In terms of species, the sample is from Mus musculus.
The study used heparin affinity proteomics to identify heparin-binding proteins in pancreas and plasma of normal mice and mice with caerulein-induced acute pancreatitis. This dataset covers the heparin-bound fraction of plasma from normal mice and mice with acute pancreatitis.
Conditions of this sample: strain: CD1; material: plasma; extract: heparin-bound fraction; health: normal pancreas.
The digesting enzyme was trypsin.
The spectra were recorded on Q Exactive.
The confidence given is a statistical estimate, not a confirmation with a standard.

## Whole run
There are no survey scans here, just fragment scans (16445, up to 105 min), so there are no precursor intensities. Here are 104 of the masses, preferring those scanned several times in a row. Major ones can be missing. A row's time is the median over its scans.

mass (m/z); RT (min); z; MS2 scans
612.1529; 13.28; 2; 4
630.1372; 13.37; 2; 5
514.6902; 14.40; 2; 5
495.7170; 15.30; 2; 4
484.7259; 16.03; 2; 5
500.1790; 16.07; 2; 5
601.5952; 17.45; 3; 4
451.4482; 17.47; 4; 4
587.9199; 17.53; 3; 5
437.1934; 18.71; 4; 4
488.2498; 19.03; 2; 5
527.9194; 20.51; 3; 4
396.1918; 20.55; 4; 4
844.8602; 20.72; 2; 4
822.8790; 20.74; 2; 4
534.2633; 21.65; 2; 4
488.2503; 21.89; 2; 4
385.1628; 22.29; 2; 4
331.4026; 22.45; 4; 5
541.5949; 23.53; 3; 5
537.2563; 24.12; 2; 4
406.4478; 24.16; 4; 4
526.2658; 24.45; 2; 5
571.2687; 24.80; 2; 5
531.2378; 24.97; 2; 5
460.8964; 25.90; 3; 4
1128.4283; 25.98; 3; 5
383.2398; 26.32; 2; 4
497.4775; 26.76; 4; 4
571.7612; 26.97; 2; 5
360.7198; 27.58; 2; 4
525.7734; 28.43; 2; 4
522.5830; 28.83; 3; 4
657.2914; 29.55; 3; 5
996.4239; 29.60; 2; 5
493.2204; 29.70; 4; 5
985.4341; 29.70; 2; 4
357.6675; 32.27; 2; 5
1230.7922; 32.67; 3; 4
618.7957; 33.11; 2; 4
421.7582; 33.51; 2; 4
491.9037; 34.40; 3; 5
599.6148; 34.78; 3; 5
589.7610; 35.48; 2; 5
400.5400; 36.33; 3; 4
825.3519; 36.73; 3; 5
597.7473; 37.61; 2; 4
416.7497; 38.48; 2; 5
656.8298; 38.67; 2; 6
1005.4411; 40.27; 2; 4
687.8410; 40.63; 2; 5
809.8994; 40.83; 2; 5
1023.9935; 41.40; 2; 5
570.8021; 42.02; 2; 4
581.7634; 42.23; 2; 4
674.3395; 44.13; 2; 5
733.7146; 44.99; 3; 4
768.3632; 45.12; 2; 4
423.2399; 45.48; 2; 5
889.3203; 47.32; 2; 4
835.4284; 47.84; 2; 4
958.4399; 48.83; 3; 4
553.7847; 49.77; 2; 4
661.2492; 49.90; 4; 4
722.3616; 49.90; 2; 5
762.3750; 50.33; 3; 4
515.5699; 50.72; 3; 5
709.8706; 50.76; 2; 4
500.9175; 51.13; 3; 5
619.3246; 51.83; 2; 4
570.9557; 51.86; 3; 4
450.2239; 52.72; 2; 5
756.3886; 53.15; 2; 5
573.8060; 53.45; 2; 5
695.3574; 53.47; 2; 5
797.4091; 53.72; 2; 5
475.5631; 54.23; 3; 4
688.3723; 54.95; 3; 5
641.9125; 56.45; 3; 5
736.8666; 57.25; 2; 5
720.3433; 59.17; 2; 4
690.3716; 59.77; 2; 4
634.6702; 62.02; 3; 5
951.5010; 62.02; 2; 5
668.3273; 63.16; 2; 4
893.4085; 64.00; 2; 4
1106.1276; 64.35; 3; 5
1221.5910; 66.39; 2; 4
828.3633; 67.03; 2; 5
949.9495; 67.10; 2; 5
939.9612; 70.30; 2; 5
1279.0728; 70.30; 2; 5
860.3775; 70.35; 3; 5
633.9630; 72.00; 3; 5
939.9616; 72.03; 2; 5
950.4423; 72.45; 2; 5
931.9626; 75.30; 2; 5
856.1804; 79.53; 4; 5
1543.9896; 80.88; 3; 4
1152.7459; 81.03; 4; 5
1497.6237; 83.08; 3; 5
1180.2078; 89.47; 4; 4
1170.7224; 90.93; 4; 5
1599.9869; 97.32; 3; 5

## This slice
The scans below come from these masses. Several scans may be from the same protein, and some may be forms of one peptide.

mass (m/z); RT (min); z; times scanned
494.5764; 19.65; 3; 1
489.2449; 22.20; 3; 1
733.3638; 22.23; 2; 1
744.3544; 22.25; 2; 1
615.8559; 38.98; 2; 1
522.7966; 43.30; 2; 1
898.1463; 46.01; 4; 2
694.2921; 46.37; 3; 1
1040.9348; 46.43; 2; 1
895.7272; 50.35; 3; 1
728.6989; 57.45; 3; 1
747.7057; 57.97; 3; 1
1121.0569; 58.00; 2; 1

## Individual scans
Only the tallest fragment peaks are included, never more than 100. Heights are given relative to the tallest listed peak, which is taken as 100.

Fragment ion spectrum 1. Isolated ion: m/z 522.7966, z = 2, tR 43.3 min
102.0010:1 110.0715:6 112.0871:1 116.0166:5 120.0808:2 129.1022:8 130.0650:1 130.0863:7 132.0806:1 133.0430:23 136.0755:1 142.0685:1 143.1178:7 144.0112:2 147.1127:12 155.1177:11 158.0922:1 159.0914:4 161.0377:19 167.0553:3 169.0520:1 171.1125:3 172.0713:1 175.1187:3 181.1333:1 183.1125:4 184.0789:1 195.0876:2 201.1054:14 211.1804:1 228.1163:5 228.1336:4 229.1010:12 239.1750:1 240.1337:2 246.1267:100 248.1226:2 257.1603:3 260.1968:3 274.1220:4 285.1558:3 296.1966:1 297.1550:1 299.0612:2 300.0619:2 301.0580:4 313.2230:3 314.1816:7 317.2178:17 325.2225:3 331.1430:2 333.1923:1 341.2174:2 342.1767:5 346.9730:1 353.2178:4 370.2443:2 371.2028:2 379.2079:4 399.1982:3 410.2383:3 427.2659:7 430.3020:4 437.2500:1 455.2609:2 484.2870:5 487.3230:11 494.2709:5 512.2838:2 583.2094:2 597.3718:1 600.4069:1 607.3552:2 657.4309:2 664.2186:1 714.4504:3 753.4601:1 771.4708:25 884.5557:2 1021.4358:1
Top hit: C(+57.02)IGGGIGIGIK, 99%
Assigned peaks: 129.1022 -> y1-H2O, 130.0863 -> y1-NH3, 133.0430 -> a1, 143.1178 -> internal-IG-CO, 147.1127 -> y1, 171.1125 -> internal-IG, 172.0713 -> internal-GGG, 228.1336 -> internal-IGG, 246.1267 -> a2, 260.1968 -> y2, 274.1220 -> b2, 285.1558 -> internal-IGGG, 317.2178 -> y3, 331.1430 -> b3, 341.2174 -> internal-GIGI, 430.3020 -> y4, 487.3230 -> y5, 600.4069 -> y6, 657.4309 -> y7, 714.4504 -> y8, 771.4708 -> y9, 884.5557 -> y10

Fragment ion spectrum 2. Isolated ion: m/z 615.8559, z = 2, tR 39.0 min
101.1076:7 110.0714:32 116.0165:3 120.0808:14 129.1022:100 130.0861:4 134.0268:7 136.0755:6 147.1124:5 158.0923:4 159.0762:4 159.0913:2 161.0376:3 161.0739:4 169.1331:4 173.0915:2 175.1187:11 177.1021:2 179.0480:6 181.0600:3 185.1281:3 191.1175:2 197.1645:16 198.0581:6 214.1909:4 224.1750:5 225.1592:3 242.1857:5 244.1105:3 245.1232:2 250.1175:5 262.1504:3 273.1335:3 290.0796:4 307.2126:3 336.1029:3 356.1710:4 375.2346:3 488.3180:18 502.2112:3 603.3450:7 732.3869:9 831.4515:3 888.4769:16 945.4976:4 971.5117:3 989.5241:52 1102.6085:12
Top hit: KITGVEDIISR, 99%
Assigned peaks: 101.1076 -> a1, 158.0923 -> y1-NH3, 175.1187 -> y1, 214.1909 -> a2, 224.1750 -> b2-H2O, 225.1592 -> b2-NH3, 242.1857 -> b2, 245.1232 -> y2-NH3, 262.1504 -> y2, 375.2346 -> y3, 488.3180 -> y4, 603.3450 -> y5, 732.3869 -> y6, 831.4515 -> y7, 888.4769 -> y8, 971.5117 -> y9-H2O, 989.5241 -> y9, 1102.6085 -> y10

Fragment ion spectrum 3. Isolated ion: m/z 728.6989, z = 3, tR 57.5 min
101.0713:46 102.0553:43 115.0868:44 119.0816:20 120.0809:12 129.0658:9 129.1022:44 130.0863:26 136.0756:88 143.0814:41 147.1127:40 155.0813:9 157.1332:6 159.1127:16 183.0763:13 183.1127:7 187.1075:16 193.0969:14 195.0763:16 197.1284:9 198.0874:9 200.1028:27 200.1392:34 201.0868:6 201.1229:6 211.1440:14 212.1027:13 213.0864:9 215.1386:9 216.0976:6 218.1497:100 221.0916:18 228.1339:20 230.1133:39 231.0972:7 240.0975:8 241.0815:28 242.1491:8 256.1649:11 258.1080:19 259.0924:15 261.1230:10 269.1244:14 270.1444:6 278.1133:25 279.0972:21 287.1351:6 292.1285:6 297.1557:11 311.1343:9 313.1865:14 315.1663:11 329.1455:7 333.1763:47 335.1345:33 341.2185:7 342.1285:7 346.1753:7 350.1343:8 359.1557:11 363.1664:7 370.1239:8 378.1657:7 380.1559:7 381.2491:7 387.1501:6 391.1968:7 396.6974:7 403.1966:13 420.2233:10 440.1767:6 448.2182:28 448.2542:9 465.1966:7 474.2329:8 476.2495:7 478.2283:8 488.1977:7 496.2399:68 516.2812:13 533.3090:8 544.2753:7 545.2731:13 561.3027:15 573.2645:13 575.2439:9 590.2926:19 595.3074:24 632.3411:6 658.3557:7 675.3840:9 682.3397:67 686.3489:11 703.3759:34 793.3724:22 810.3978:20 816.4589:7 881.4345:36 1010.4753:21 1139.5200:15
Top hit: AALGYNILTQEEAQSVYDAK, 99%
Assigned peaks: 101.0713 -> imm. Q, 102.0553 -> imm. E, 115.0868 -> a2, 129.1022 -> y1-H2O, 130.0863 -> y1-NH3, 136.0756 -> imm. Y, 143.0814 -> b2, 147.1127 -> y1, 159.1127 -> internal-SV-CO, 183.0763 -> internal-EA-H2O, 187.1075 -> internal-SV, 193.0969 -> internal-GY-CO, 197.1284 -> internal-LT-H2O, 198.0874 -> internal-QS-H2O, 200.1028 -> internal-AQ, 200.1392 -> y2-H2O, 201.0868 -> internal-EA, 201.1229 -> y2-NH3, 212.1027 -> internal-TQ-H2O, 215.1386 -> internal-LT, 216.0976 -> internal-QS, 218.1497 -> y2, 221.0916 -> internal-GY, 228.1339 -> internal-NI, 230.1133 -> internal-TQ, 231.0972 -> internal-EE-CO, 240.0975 -> internal-QE-H2O, 241.0815 -> internal-EE-H2O, 242.1491 -> internal-ALG, 256.1649 -> b3, 258.1080 -> internal-QE, 259.0924 -> internal-EE, 269.1244 -> internal-AQS-H2O, 278.1133 -> internal-YN, 279.0972 -> internal-YD, 287.1351 -> internal-AQS, 311.1343 -> internal-EAQ-H2O, 313.1865 -> b4, 315.1663 -> y3-H2O, 329.1455 -> internal-EAQ, 333.1763 -> y3, 335.1345 -> internal-GYN, 341.2185 -> internal-NIL, 350.1343 -> internal-YDA, 359.1557 -> internal-TQE, 378.1657 -> internal-VYD, 387.1501 -> internal-QEE, 391.1968 -> internal-YNI, 396.6974 -> y7-H2O++, 448.2182 -> internal-LGYN, 448.2542 -> a5, 465.1966 -> internal-SVYD, 476.2495 -> b5, 478.2283 -> y4-H2O, 488.1977 -> internal-TQEE, 496.2399 -> y4, 573.2645 -> b6-NH3, 590.2926 -> b6, 595.3074 -> y5, 675.3840 -> a7, 682.3397 -> y6, 686.3489 -> b7-NH3, 703.3759 -> b7, 793.3724 -> y7-NH3, 810.3978 -> y7, 816.4589 -> b8, 881.4345 -> y8, 1010.4753 -> y9, 1139.5200 -> y10

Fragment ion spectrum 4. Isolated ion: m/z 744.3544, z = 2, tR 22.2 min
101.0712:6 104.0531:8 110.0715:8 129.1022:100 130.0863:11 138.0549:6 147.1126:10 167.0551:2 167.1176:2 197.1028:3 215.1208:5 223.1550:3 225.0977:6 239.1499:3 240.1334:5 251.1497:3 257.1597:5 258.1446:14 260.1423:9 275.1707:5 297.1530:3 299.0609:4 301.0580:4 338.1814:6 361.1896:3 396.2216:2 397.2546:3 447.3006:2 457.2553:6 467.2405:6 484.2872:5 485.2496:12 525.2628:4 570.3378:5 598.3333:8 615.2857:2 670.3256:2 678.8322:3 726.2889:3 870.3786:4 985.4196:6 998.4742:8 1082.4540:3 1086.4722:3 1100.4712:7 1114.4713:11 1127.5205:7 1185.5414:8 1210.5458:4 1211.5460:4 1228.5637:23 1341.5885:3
Top hit: MKTEGTTVDEVQK and a sodium ion in place of a proton (+21.982 Da), position not fixed by the fragments, 90%
Assigned peaks: 101.0712 -> imm. Q, 104.0531 -> imm. M, 129.1022 -> y1-H2O, 130.0863 -> y1-NH3, 147.1126 -> y1, 257.1597 -> y2-H2O, 258.1446 -> y2-NH3, 260.1423 -> b2, 275.1707 -> y2, 361.1896 -> b3, 525.2628 -> y4, 670.3256 -> y12-NH3++, 678.8322 -> y12++, 998.4742 -> y9, 1086.4722 -> a10, 1114.4713 -> b10, 1127.5205 -> y10, 1210.5458 -> y11-H2O, 1211.5460 -> y11-NH3, 1228.5637 -> y11, 1341.5885 -> b12

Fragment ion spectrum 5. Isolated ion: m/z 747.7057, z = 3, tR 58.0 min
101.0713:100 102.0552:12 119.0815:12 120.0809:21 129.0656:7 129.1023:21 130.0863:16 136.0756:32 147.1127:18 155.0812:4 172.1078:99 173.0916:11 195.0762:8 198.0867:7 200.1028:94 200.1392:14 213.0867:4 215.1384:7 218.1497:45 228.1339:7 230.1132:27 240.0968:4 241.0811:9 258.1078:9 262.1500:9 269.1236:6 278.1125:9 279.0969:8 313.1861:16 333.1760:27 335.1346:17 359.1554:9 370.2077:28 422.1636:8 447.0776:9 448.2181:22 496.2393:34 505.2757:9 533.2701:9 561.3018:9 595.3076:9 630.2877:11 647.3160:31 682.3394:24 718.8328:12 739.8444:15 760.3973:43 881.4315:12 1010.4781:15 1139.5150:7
Against scan 3, this peptide measures about 57.02 Da heavier. Shared peaks include scan 3's y2, y3, y4, y5, y6, y8, y9 and y10. Moved by the same mass: scan 3's b2 to 200.1028, b3 to 313.1861, b4 to 370.2077, b5 to 533.2701, b6 to 647.3160.
Top hit: (+57.02)-AALGYNILTQEEAQSVYDAK, 90%
Assigned peaks: 101.0713 -> a1, 102.0552 -> imm. E, 129.0656 -> b1, 129.1023 -> y1-H2O, 130.0863 -> y1-NH3, 136.0756 -> imm. Y, 147.1127 -> y1, 172.1078 -> a2, 200.1028 -> b2, 200.1392 -> y2-H2O, 215.1384 -> internal-LT, 218.1497 -> y2, 228.1339 -> internal-NI, 230.1132 -> internal-TQ, 240.0968 -> internal-QE-H2O, 258.1078 -> internal-QE, 278.1125 -> internal-YN, 279.0969 -> internal-YD, 313.1861 -> b3, 333.1760 -> y3, 335.1346 -> internal-GYN, 359.1554 -> internal-TQE, 370.2077 -> b4, 448.2181 -> internal-LGYN, 496.2393 -> y4, 505.2757 -> a5, 533.2701 -> b5, 595.3076 -> y5, 630.2877 -> b6-NH3, 647.3160 -> b6, 682.3394 -> y6, 760.3973 -> b7, 881.4315 -> y8, 1010.4781 -> y9, 1139.5150 -> y10

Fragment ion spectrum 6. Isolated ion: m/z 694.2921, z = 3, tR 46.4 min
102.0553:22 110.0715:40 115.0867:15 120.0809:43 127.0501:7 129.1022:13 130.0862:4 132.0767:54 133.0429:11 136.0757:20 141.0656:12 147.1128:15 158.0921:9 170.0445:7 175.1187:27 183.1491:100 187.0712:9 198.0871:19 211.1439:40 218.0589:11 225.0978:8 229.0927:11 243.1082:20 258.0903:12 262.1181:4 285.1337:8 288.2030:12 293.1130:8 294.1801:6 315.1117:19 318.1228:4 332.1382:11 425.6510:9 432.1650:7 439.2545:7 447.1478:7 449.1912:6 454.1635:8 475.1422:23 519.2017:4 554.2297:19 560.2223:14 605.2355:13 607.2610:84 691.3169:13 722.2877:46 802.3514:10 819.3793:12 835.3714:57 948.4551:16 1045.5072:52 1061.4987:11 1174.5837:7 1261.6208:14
Top hit: C(+57.02)GPC(+57.02)FNNGEPILDGTNC(+57.02)R, 99%
Assigned peaks: 102.0553 -> imm. E, 120.0809 -> imm. F, 133.0429 -> a1, 158.0921 -> y1-NH3, 175.1187 -> y1, 183.1491 -> internal-PI-CO, 187.0712 -> internal-GE, 211.1439 -> internal-PI, 218.0589 -> b2, 225.0978 -> y3++, 229.0927 -> internal-NN, 258.0903 -> internal-PC(+57.02), 262.1181 -> internal-FN, 315.1117 -> b3, 318.1228 -> y2-NH3, 432.1650 -> y3-NH3, 439.2545 -> internal-PILD, 447.1478 -> a4, 449.1912 -> y3, 475.1422 -> b4, 519.2017 -> internal-PC(+57.02)FN, 607.2610 -> y5, 722.2877 -> y6, 835.3714 -> y7, 948.4551 -> y8, 1045.5072 -> y9

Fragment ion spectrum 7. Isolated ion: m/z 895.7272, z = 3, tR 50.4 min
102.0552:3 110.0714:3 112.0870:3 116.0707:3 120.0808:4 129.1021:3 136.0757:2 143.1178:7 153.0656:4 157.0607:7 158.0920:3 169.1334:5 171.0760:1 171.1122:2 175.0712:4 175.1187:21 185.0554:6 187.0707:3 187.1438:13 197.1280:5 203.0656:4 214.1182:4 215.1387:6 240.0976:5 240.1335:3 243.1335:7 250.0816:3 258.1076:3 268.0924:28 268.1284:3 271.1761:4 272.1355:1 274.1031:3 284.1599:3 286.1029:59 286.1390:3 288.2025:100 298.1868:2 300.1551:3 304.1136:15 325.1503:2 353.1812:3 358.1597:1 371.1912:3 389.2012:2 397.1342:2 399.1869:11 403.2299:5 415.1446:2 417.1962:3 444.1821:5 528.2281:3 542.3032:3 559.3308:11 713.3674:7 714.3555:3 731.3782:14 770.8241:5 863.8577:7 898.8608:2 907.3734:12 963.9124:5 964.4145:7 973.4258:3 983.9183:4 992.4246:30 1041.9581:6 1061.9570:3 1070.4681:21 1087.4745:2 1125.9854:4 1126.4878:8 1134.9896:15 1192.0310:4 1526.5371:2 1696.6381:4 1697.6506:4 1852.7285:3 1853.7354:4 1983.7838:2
Top hit: DSTIEGVGISGEFC(+57.02)ENSGDGDRDIR, 99%
Assigned peaks: 102.0552 -> imm. E, 112.0870 -> imm. R-NH3, 120.0808 -> imm. F, 143.1178 -> internal-GI-CO, 158.0920 -> y1-NH3, 171.1122 -> internal-GI, 175.0712 -> a2, 175.1187 -> y1, 185.0554 -> b2-H2O, 187.0707 -> internal-EG, 187.1438 -> internal-TI-CO, 197.1280 -> internal-TI-H2O, 203.0656 -> b2, 214.1182 -> internal-GVG, 215.1387 -> internal-TI, 243.1335 -> internal-IE, 268.1284 -> internal-EGV-H2O, 271.1761 -> y2-NH3, 272.1355 -> internal-DR, 274.1031 -> internal-SGE, 286.1029 -> b3-H2O, 286.1390 -> internal-EGV, 288.2025 -> y2, 300.1551 -> internal-IEG, 304.1136 -> b3, 389.2012 -> a4, 399.1869 -> b4-H2O, 403.2299 -> y3, 417.1962 -> b4, 444.1821 -> internal-DGDR, 528.2281 -> b5-H2O, 542.3032 -> y4-NH3, 559.3308 -> y4, 713.3674 -> y6-H2O, 714.3555 -> y6-NH3, 731.3782 -> y6, 770.8241 -> y13++, 863.8577 -> y15++, 898.8608 -> y16-NH3++, 907.3734 -> y16++, 963.9124 -> y17++, 964.4145 -> y17++ isotope, 973.4258 -> y9-NH3, 983.9183 -> y18-NH3++, 992.4246 -> y18++, 1041.9581 -> y19++, 1061.9570 -> y20-NH3++, 1070.4681 -> y20++, 1087.4745 -> y10-NH3, 1125.9854 -> y21-H2O++, 1126.4878 -> y21-NH3++, 1134.9896 -> y21++

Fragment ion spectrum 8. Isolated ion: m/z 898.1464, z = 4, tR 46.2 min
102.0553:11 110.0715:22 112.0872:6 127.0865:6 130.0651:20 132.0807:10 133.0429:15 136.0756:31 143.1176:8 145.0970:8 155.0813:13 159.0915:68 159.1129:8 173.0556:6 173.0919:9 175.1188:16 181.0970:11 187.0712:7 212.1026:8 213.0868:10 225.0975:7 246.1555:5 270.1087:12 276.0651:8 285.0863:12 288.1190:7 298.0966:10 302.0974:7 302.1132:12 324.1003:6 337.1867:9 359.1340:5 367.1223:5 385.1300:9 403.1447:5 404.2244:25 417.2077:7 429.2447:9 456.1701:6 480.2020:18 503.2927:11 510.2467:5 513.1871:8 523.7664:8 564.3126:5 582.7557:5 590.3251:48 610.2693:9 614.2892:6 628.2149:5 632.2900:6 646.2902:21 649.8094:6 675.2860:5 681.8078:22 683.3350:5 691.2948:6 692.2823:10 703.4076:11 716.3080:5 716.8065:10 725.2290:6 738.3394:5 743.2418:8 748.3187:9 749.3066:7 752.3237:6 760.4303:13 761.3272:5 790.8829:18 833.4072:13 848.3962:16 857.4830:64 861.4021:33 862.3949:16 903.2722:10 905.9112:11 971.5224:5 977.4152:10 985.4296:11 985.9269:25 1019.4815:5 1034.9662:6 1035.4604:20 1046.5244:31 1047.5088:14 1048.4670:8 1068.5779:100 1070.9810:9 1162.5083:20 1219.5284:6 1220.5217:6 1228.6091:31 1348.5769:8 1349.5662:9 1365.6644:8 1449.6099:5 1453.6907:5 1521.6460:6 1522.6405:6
Top hit: no peptide assigned

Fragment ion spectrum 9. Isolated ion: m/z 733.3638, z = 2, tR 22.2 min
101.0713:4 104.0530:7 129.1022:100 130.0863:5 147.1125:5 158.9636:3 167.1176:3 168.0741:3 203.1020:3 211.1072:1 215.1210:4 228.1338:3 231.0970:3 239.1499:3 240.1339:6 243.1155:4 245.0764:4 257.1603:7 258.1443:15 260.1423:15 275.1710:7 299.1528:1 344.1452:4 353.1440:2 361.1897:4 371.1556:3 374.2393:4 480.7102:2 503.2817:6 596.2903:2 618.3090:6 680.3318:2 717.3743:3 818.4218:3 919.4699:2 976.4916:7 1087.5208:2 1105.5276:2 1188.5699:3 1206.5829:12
Compared with scan 4, this peptide measures about 21.98 Da lighter. The peaks in common include scan 4's b2, b3, y1 and y2. Moved by the same mass: scan 4's y4 to 503.2817, y9 to 976.4916, y10 to 1105.5276, y11 to 1206.5829.
Top hit: MKTEGTTVDEVQK, 99%
Assigned peaks: 101.0713 -> imm. Q, 104.0530 -> imm. M, 129.1022 -> y1-H2O, 130.0863 -> y1-NH3, 147.1125 -> y1, 203.1020 -> internal-TT, 228.1338 -> internal-VQ, 231.0970 -> internal-TE, 243.1155 -> b2-NH3, 245.0764 -> internal-DE, 257.1603 -> y2-H2O, 258.1443 -> y2-NH3, 260.1423 -> b2, 275.1710 -> y2, 344.1452 -> internal-VDE, 361.1897 -> b3, 374.2393 -> y3, 503.2817 -> y4, 618.3090 -> y5, 717.3743 -> y6, 818.4218 -> y7, 919.4699 -> y8, 976.4916 -> y9, 1087.5208 -> y10-H2O, 1105.5276 -> y10, 1188.5699 -> y11-H2O, 1206.5829 -> y11

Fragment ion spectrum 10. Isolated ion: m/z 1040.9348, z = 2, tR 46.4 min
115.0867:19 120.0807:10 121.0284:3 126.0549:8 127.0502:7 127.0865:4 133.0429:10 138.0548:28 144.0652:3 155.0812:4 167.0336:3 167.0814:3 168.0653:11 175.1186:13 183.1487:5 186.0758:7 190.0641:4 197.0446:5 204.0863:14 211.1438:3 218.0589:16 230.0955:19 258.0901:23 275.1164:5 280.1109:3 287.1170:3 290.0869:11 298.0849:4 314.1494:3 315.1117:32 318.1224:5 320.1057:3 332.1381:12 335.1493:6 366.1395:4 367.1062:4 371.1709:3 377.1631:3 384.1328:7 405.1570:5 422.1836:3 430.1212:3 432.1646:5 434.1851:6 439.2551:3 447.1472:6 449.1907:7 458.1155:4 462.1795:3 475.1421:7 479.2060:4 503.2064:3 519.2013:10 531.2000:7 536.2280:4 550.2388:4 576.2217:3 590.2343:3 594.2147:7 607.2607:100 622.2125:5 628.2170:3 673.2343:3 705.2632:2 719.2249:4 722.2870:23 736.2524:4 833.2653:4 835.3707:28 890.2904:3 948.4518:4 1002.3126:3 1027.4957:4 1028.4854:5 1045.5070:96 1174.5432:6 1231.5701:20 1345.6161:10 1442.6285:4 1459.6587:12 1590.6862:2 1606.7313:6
Same neutral mass as scan 6, at another charge and at about the same time. Shared peaks include that scan's b4, y1, y3, y5, y6, y7, y8 and y9.
Top hit: C(+57.02)GPC(+57.02)FNNGEPILDGTNC(+57.02)R, 99%
Assigned peaks: 120.0807 -> imm. F, 127.0865 -> internal-GP-CO, 133.0429 -> a1, 155.0812 -> internal-GP, 175.1186 -> y1, 183.1487 -> internal-PI-CO, 190.0641 -> a2, 211.1438 -> internal-PI, 218.0589 -> b2, 230.0955 -> internal-PC(+57.02)-CO, 258.0901 -> internal-PC(+57.02), 287.1170 -> a3, 315.1117 -> b3, 318.1224 -> y2-NH3, 335.1493 -> y2, 405.1570 -> internal-PC(+57.02)F, 432.1646 -> y3-NH3, 439.2551 -> internal-PILD, 447.1472 -> a4, 449.1907 -> y3, 462.1795 -> internal-GPC(+57.02)F, 475.1421 -> b4, 519.2013 -> internal-PC(+57.02)FN, 550.2388 -> y4, 590.2343 -> y5-NH3, 594.2147 -> a5, 607.2607 -> y5, 622.2125 -> b5, 705.2632 -> y6-NH3, 719.2249 -> b6-NH3, 722.2870 -> y6, 736.2524 -> b6, 833.2653 -> b7-NH3, 835.3707 -> y7, 890.2904 -> b8-NH3, 948.4518 -> y8, 1027.4957 -> y9-H2O, 1028.4854 -> y9-NH3, 1045.5070 -> y9, 1174.5432 -> y10, 1231.5701 -> y11, 1345.6161 -> y12, 1442.6285 -> y13-NH3, 1459.6587 -> y13, 1606.7313 -> y14

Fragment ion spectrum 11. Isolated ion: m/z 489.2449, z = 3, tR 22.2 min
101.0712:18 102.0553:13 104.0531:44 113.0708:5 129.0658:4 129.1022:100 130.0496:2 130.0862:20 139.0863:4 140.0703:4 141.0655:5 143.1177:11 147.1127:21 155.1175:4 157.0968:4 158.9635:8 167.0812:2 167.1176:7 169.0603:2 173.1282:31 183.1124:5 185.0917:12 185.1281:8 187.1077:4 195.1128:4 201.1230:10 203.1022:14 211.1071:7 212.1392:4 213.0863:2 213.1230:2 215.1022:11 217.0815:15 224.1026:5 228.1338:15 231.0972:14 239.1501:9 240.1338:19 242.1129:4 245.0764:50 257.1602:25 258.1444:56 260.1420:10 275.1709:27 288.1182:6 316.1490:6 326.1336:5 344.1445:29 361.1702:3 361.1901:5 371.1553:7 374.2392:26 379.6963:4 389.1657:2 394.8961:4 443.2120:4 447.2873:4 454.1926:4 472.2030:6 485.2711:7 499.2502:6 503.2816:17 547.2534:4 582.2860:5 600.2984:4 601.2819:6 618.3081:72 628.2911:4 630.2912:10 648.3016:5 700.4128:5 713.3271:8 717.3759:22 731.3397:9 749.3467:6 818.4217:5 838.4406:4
The same neutral mass as scan 9, in a different charge state and at about the same time. The peaks in common include that scan's b3, y1, y2, y3, y4, y5, y6 and y7.
Top hit: MKTEGTTVDEVQK, 99%
Assigned peaks: 101.0712 -> imm. Q, 102.0553 -> imm. E, 104.0531 -> imm. M, 129.1022 -> y1-H2O, 130.0862 -> y1-NH3, 147.1127 -> y1, 257.1602 -> y2-H2O, 258.1444 -> y2-NH3, 260.1420 -> b2, 275.1709 -> y2, 288.1182 -> internal-TEG, 316.1490 -> internal-TVD, 326.1336 -> internal-VDE-H2O, 344.1445 -> internal-VDE, 361.1901 -> b3, 374.2392 -> y3, 389.1657 -> internal-TEGT, 443.2120 -> internal-VDEV, 472.2030 -> internal-DEVQ, 485.2711 -> y4-H2O, 503.2816 -> y4, 547.2534 -> b5, 600.2984 -> y5-H2O, 601.2819 -> y5-NH3, 618.3081 -> y5, 630.2912 -> b6-H2O, 648.3016 -> b6, 717.3759 -> y6, 731.3397 -> b7-H2O, 749.3467 -> b7, 818.4217 -> y7

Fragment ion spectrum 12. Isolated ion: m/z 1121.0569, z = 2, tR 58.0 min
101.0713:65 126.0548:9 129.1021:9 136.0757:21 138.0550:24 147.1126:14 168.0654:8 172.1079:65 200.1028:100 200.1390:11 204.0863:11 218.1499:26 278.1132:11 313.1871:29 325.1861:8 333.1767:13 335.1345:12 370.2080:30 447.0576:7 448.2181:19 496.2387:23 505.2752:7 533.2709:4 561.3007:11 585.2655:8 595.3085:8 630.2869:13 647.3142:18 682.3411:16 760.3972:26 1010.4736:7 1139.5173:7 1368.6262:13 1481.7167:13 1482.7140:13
Same neutral mass as scan 5, at another charge and at about the same time. The peaks in common include scan 5's y1, y2, y3, y4, y5, y6, y9 and y10.
Top hit: (+57.02)-AALGYNILTQEEAQSVYDAK, 70%
Assigned peaks: 101.0713 -> a1, 129.1021 -> y1-H2O, 136.0757 -> imm. Y, 147.1126 -> y1, 172.1079 -> a2, 200.1028 -> b2, 200.1390 -> y2-H2O, 218.1499 -> y2, 278.1132 -> internal-YN, 313.1871 -> b3, 333.1767 -> y3, 335.1345 -> internal-GYN, 370.2080 -> b4, 448.2181 -> internal-LGYN, 496.2387 -> y4, 505.2752 -> a5, 533.2709 -> b5, 595.3085 -> y5, 630.2869 -> b6-NH3, 647.3142 -> b6, 682.3411 -> y6, 760.3972 -> b7, 1010.4736 -> y9, 1139.5173 -> y10, 1368.6262 -> y12, 1481.7167 -> y13, 1482.7140 -> y13 isotope

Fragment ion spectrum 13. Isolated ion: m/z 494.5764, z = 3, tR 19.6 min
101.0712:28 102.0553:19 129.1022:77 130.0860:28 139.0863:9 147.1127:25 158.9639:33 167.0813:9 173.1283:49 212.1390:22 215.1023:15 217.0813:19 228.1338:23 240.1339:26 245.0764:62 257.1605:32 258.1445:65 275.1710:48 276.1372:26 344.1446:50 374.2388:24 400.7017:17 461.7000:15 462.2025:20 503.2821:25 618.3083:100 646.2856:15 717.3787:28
Compared with scan 9, the neutral mass is about 15.99 Da heavier. The peaks in common include scan 9's y1, y2, y3, y4, y5 and y6. Shifted by that mass: that scan's b2 to 276.1372.
Top hit: M(+15.99)KTEGTTVDEVQK, 99%
Assigned peaks: 101.0712 -> imm. Q, 102.0553 -> imm. E, 129.1022 -> y1-H2O, 130.0860 -> y1-NH3, 147.1127 -> y1, 212.1390 -> b2-CH4SO, 215.1023 -> internal-VD, 217.0813 -> internal-DE-CO, 228.1338 -> internal-VQ, 245.0764 -> internal-DE, 257.1605 -> y2-H2O, 258.1445 -> y2-NH3, 275.1710 -> y2, 276.1372 -> b2, 344.1446 -> internal-VDE, 374.2388 -> y3, 503.2821 -> y4, 618.3083 -> y5, 646.2856 -> b6-H2O, 717.3787 -> y6

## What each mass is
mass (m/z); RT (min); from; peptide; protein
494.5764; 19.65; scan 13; M(+15.99)KTEGTTVDEVQK; C8a
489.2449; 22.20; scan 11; MKTEGTTVDEVQK; C8a
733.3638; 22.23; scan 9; MKTEGTTVDEVQK; C8a
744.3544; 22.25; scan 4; MKTEGTTVDEVQK and a sodium ion in place of a proton (+21.982 Da), position not fixed by the fragments; C8a
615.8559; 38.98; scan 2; KITGVEDIISR; C8a
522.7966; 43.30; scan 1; C(+57.02)IGGGIGIGIK; C8a
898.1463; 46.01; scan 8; unassigned; -
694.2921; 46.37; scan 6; C(+57.02)GPC(+57.02)FNNGEPILDGTNC(+57.02)R; C8a
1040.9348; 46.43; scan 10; C(+57.02)GPC(+57.02)FNNGEPILDGTNC(+57.02)R; C8a
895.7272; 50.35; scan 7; DSTIEGVGISGEFC(+57.02)ENSGDGDRDIR; C8a
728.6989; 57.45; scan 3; AALGYNILTQEEAQSVYDAK; C8a
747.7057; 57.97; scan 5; (+57.02)-AALGYNILTQEEAQSVYDAK; C8a
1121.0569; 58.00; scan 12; (+57.02)-AALGYNILTQEEAQSVYDAK (uncertain); C8a, if the peptide is right

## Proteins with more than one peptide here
- Scans 1, 2, 3, 4, 5, 6, 7, 9, 10, 11 and 13: 6 peptides of Complement component C8 alpha chain (C8a, Q8K182). These scans cover residues 152-171, 362-410, 412-422 and 499-516 of its 587 residues. Scan 12 may belong here too.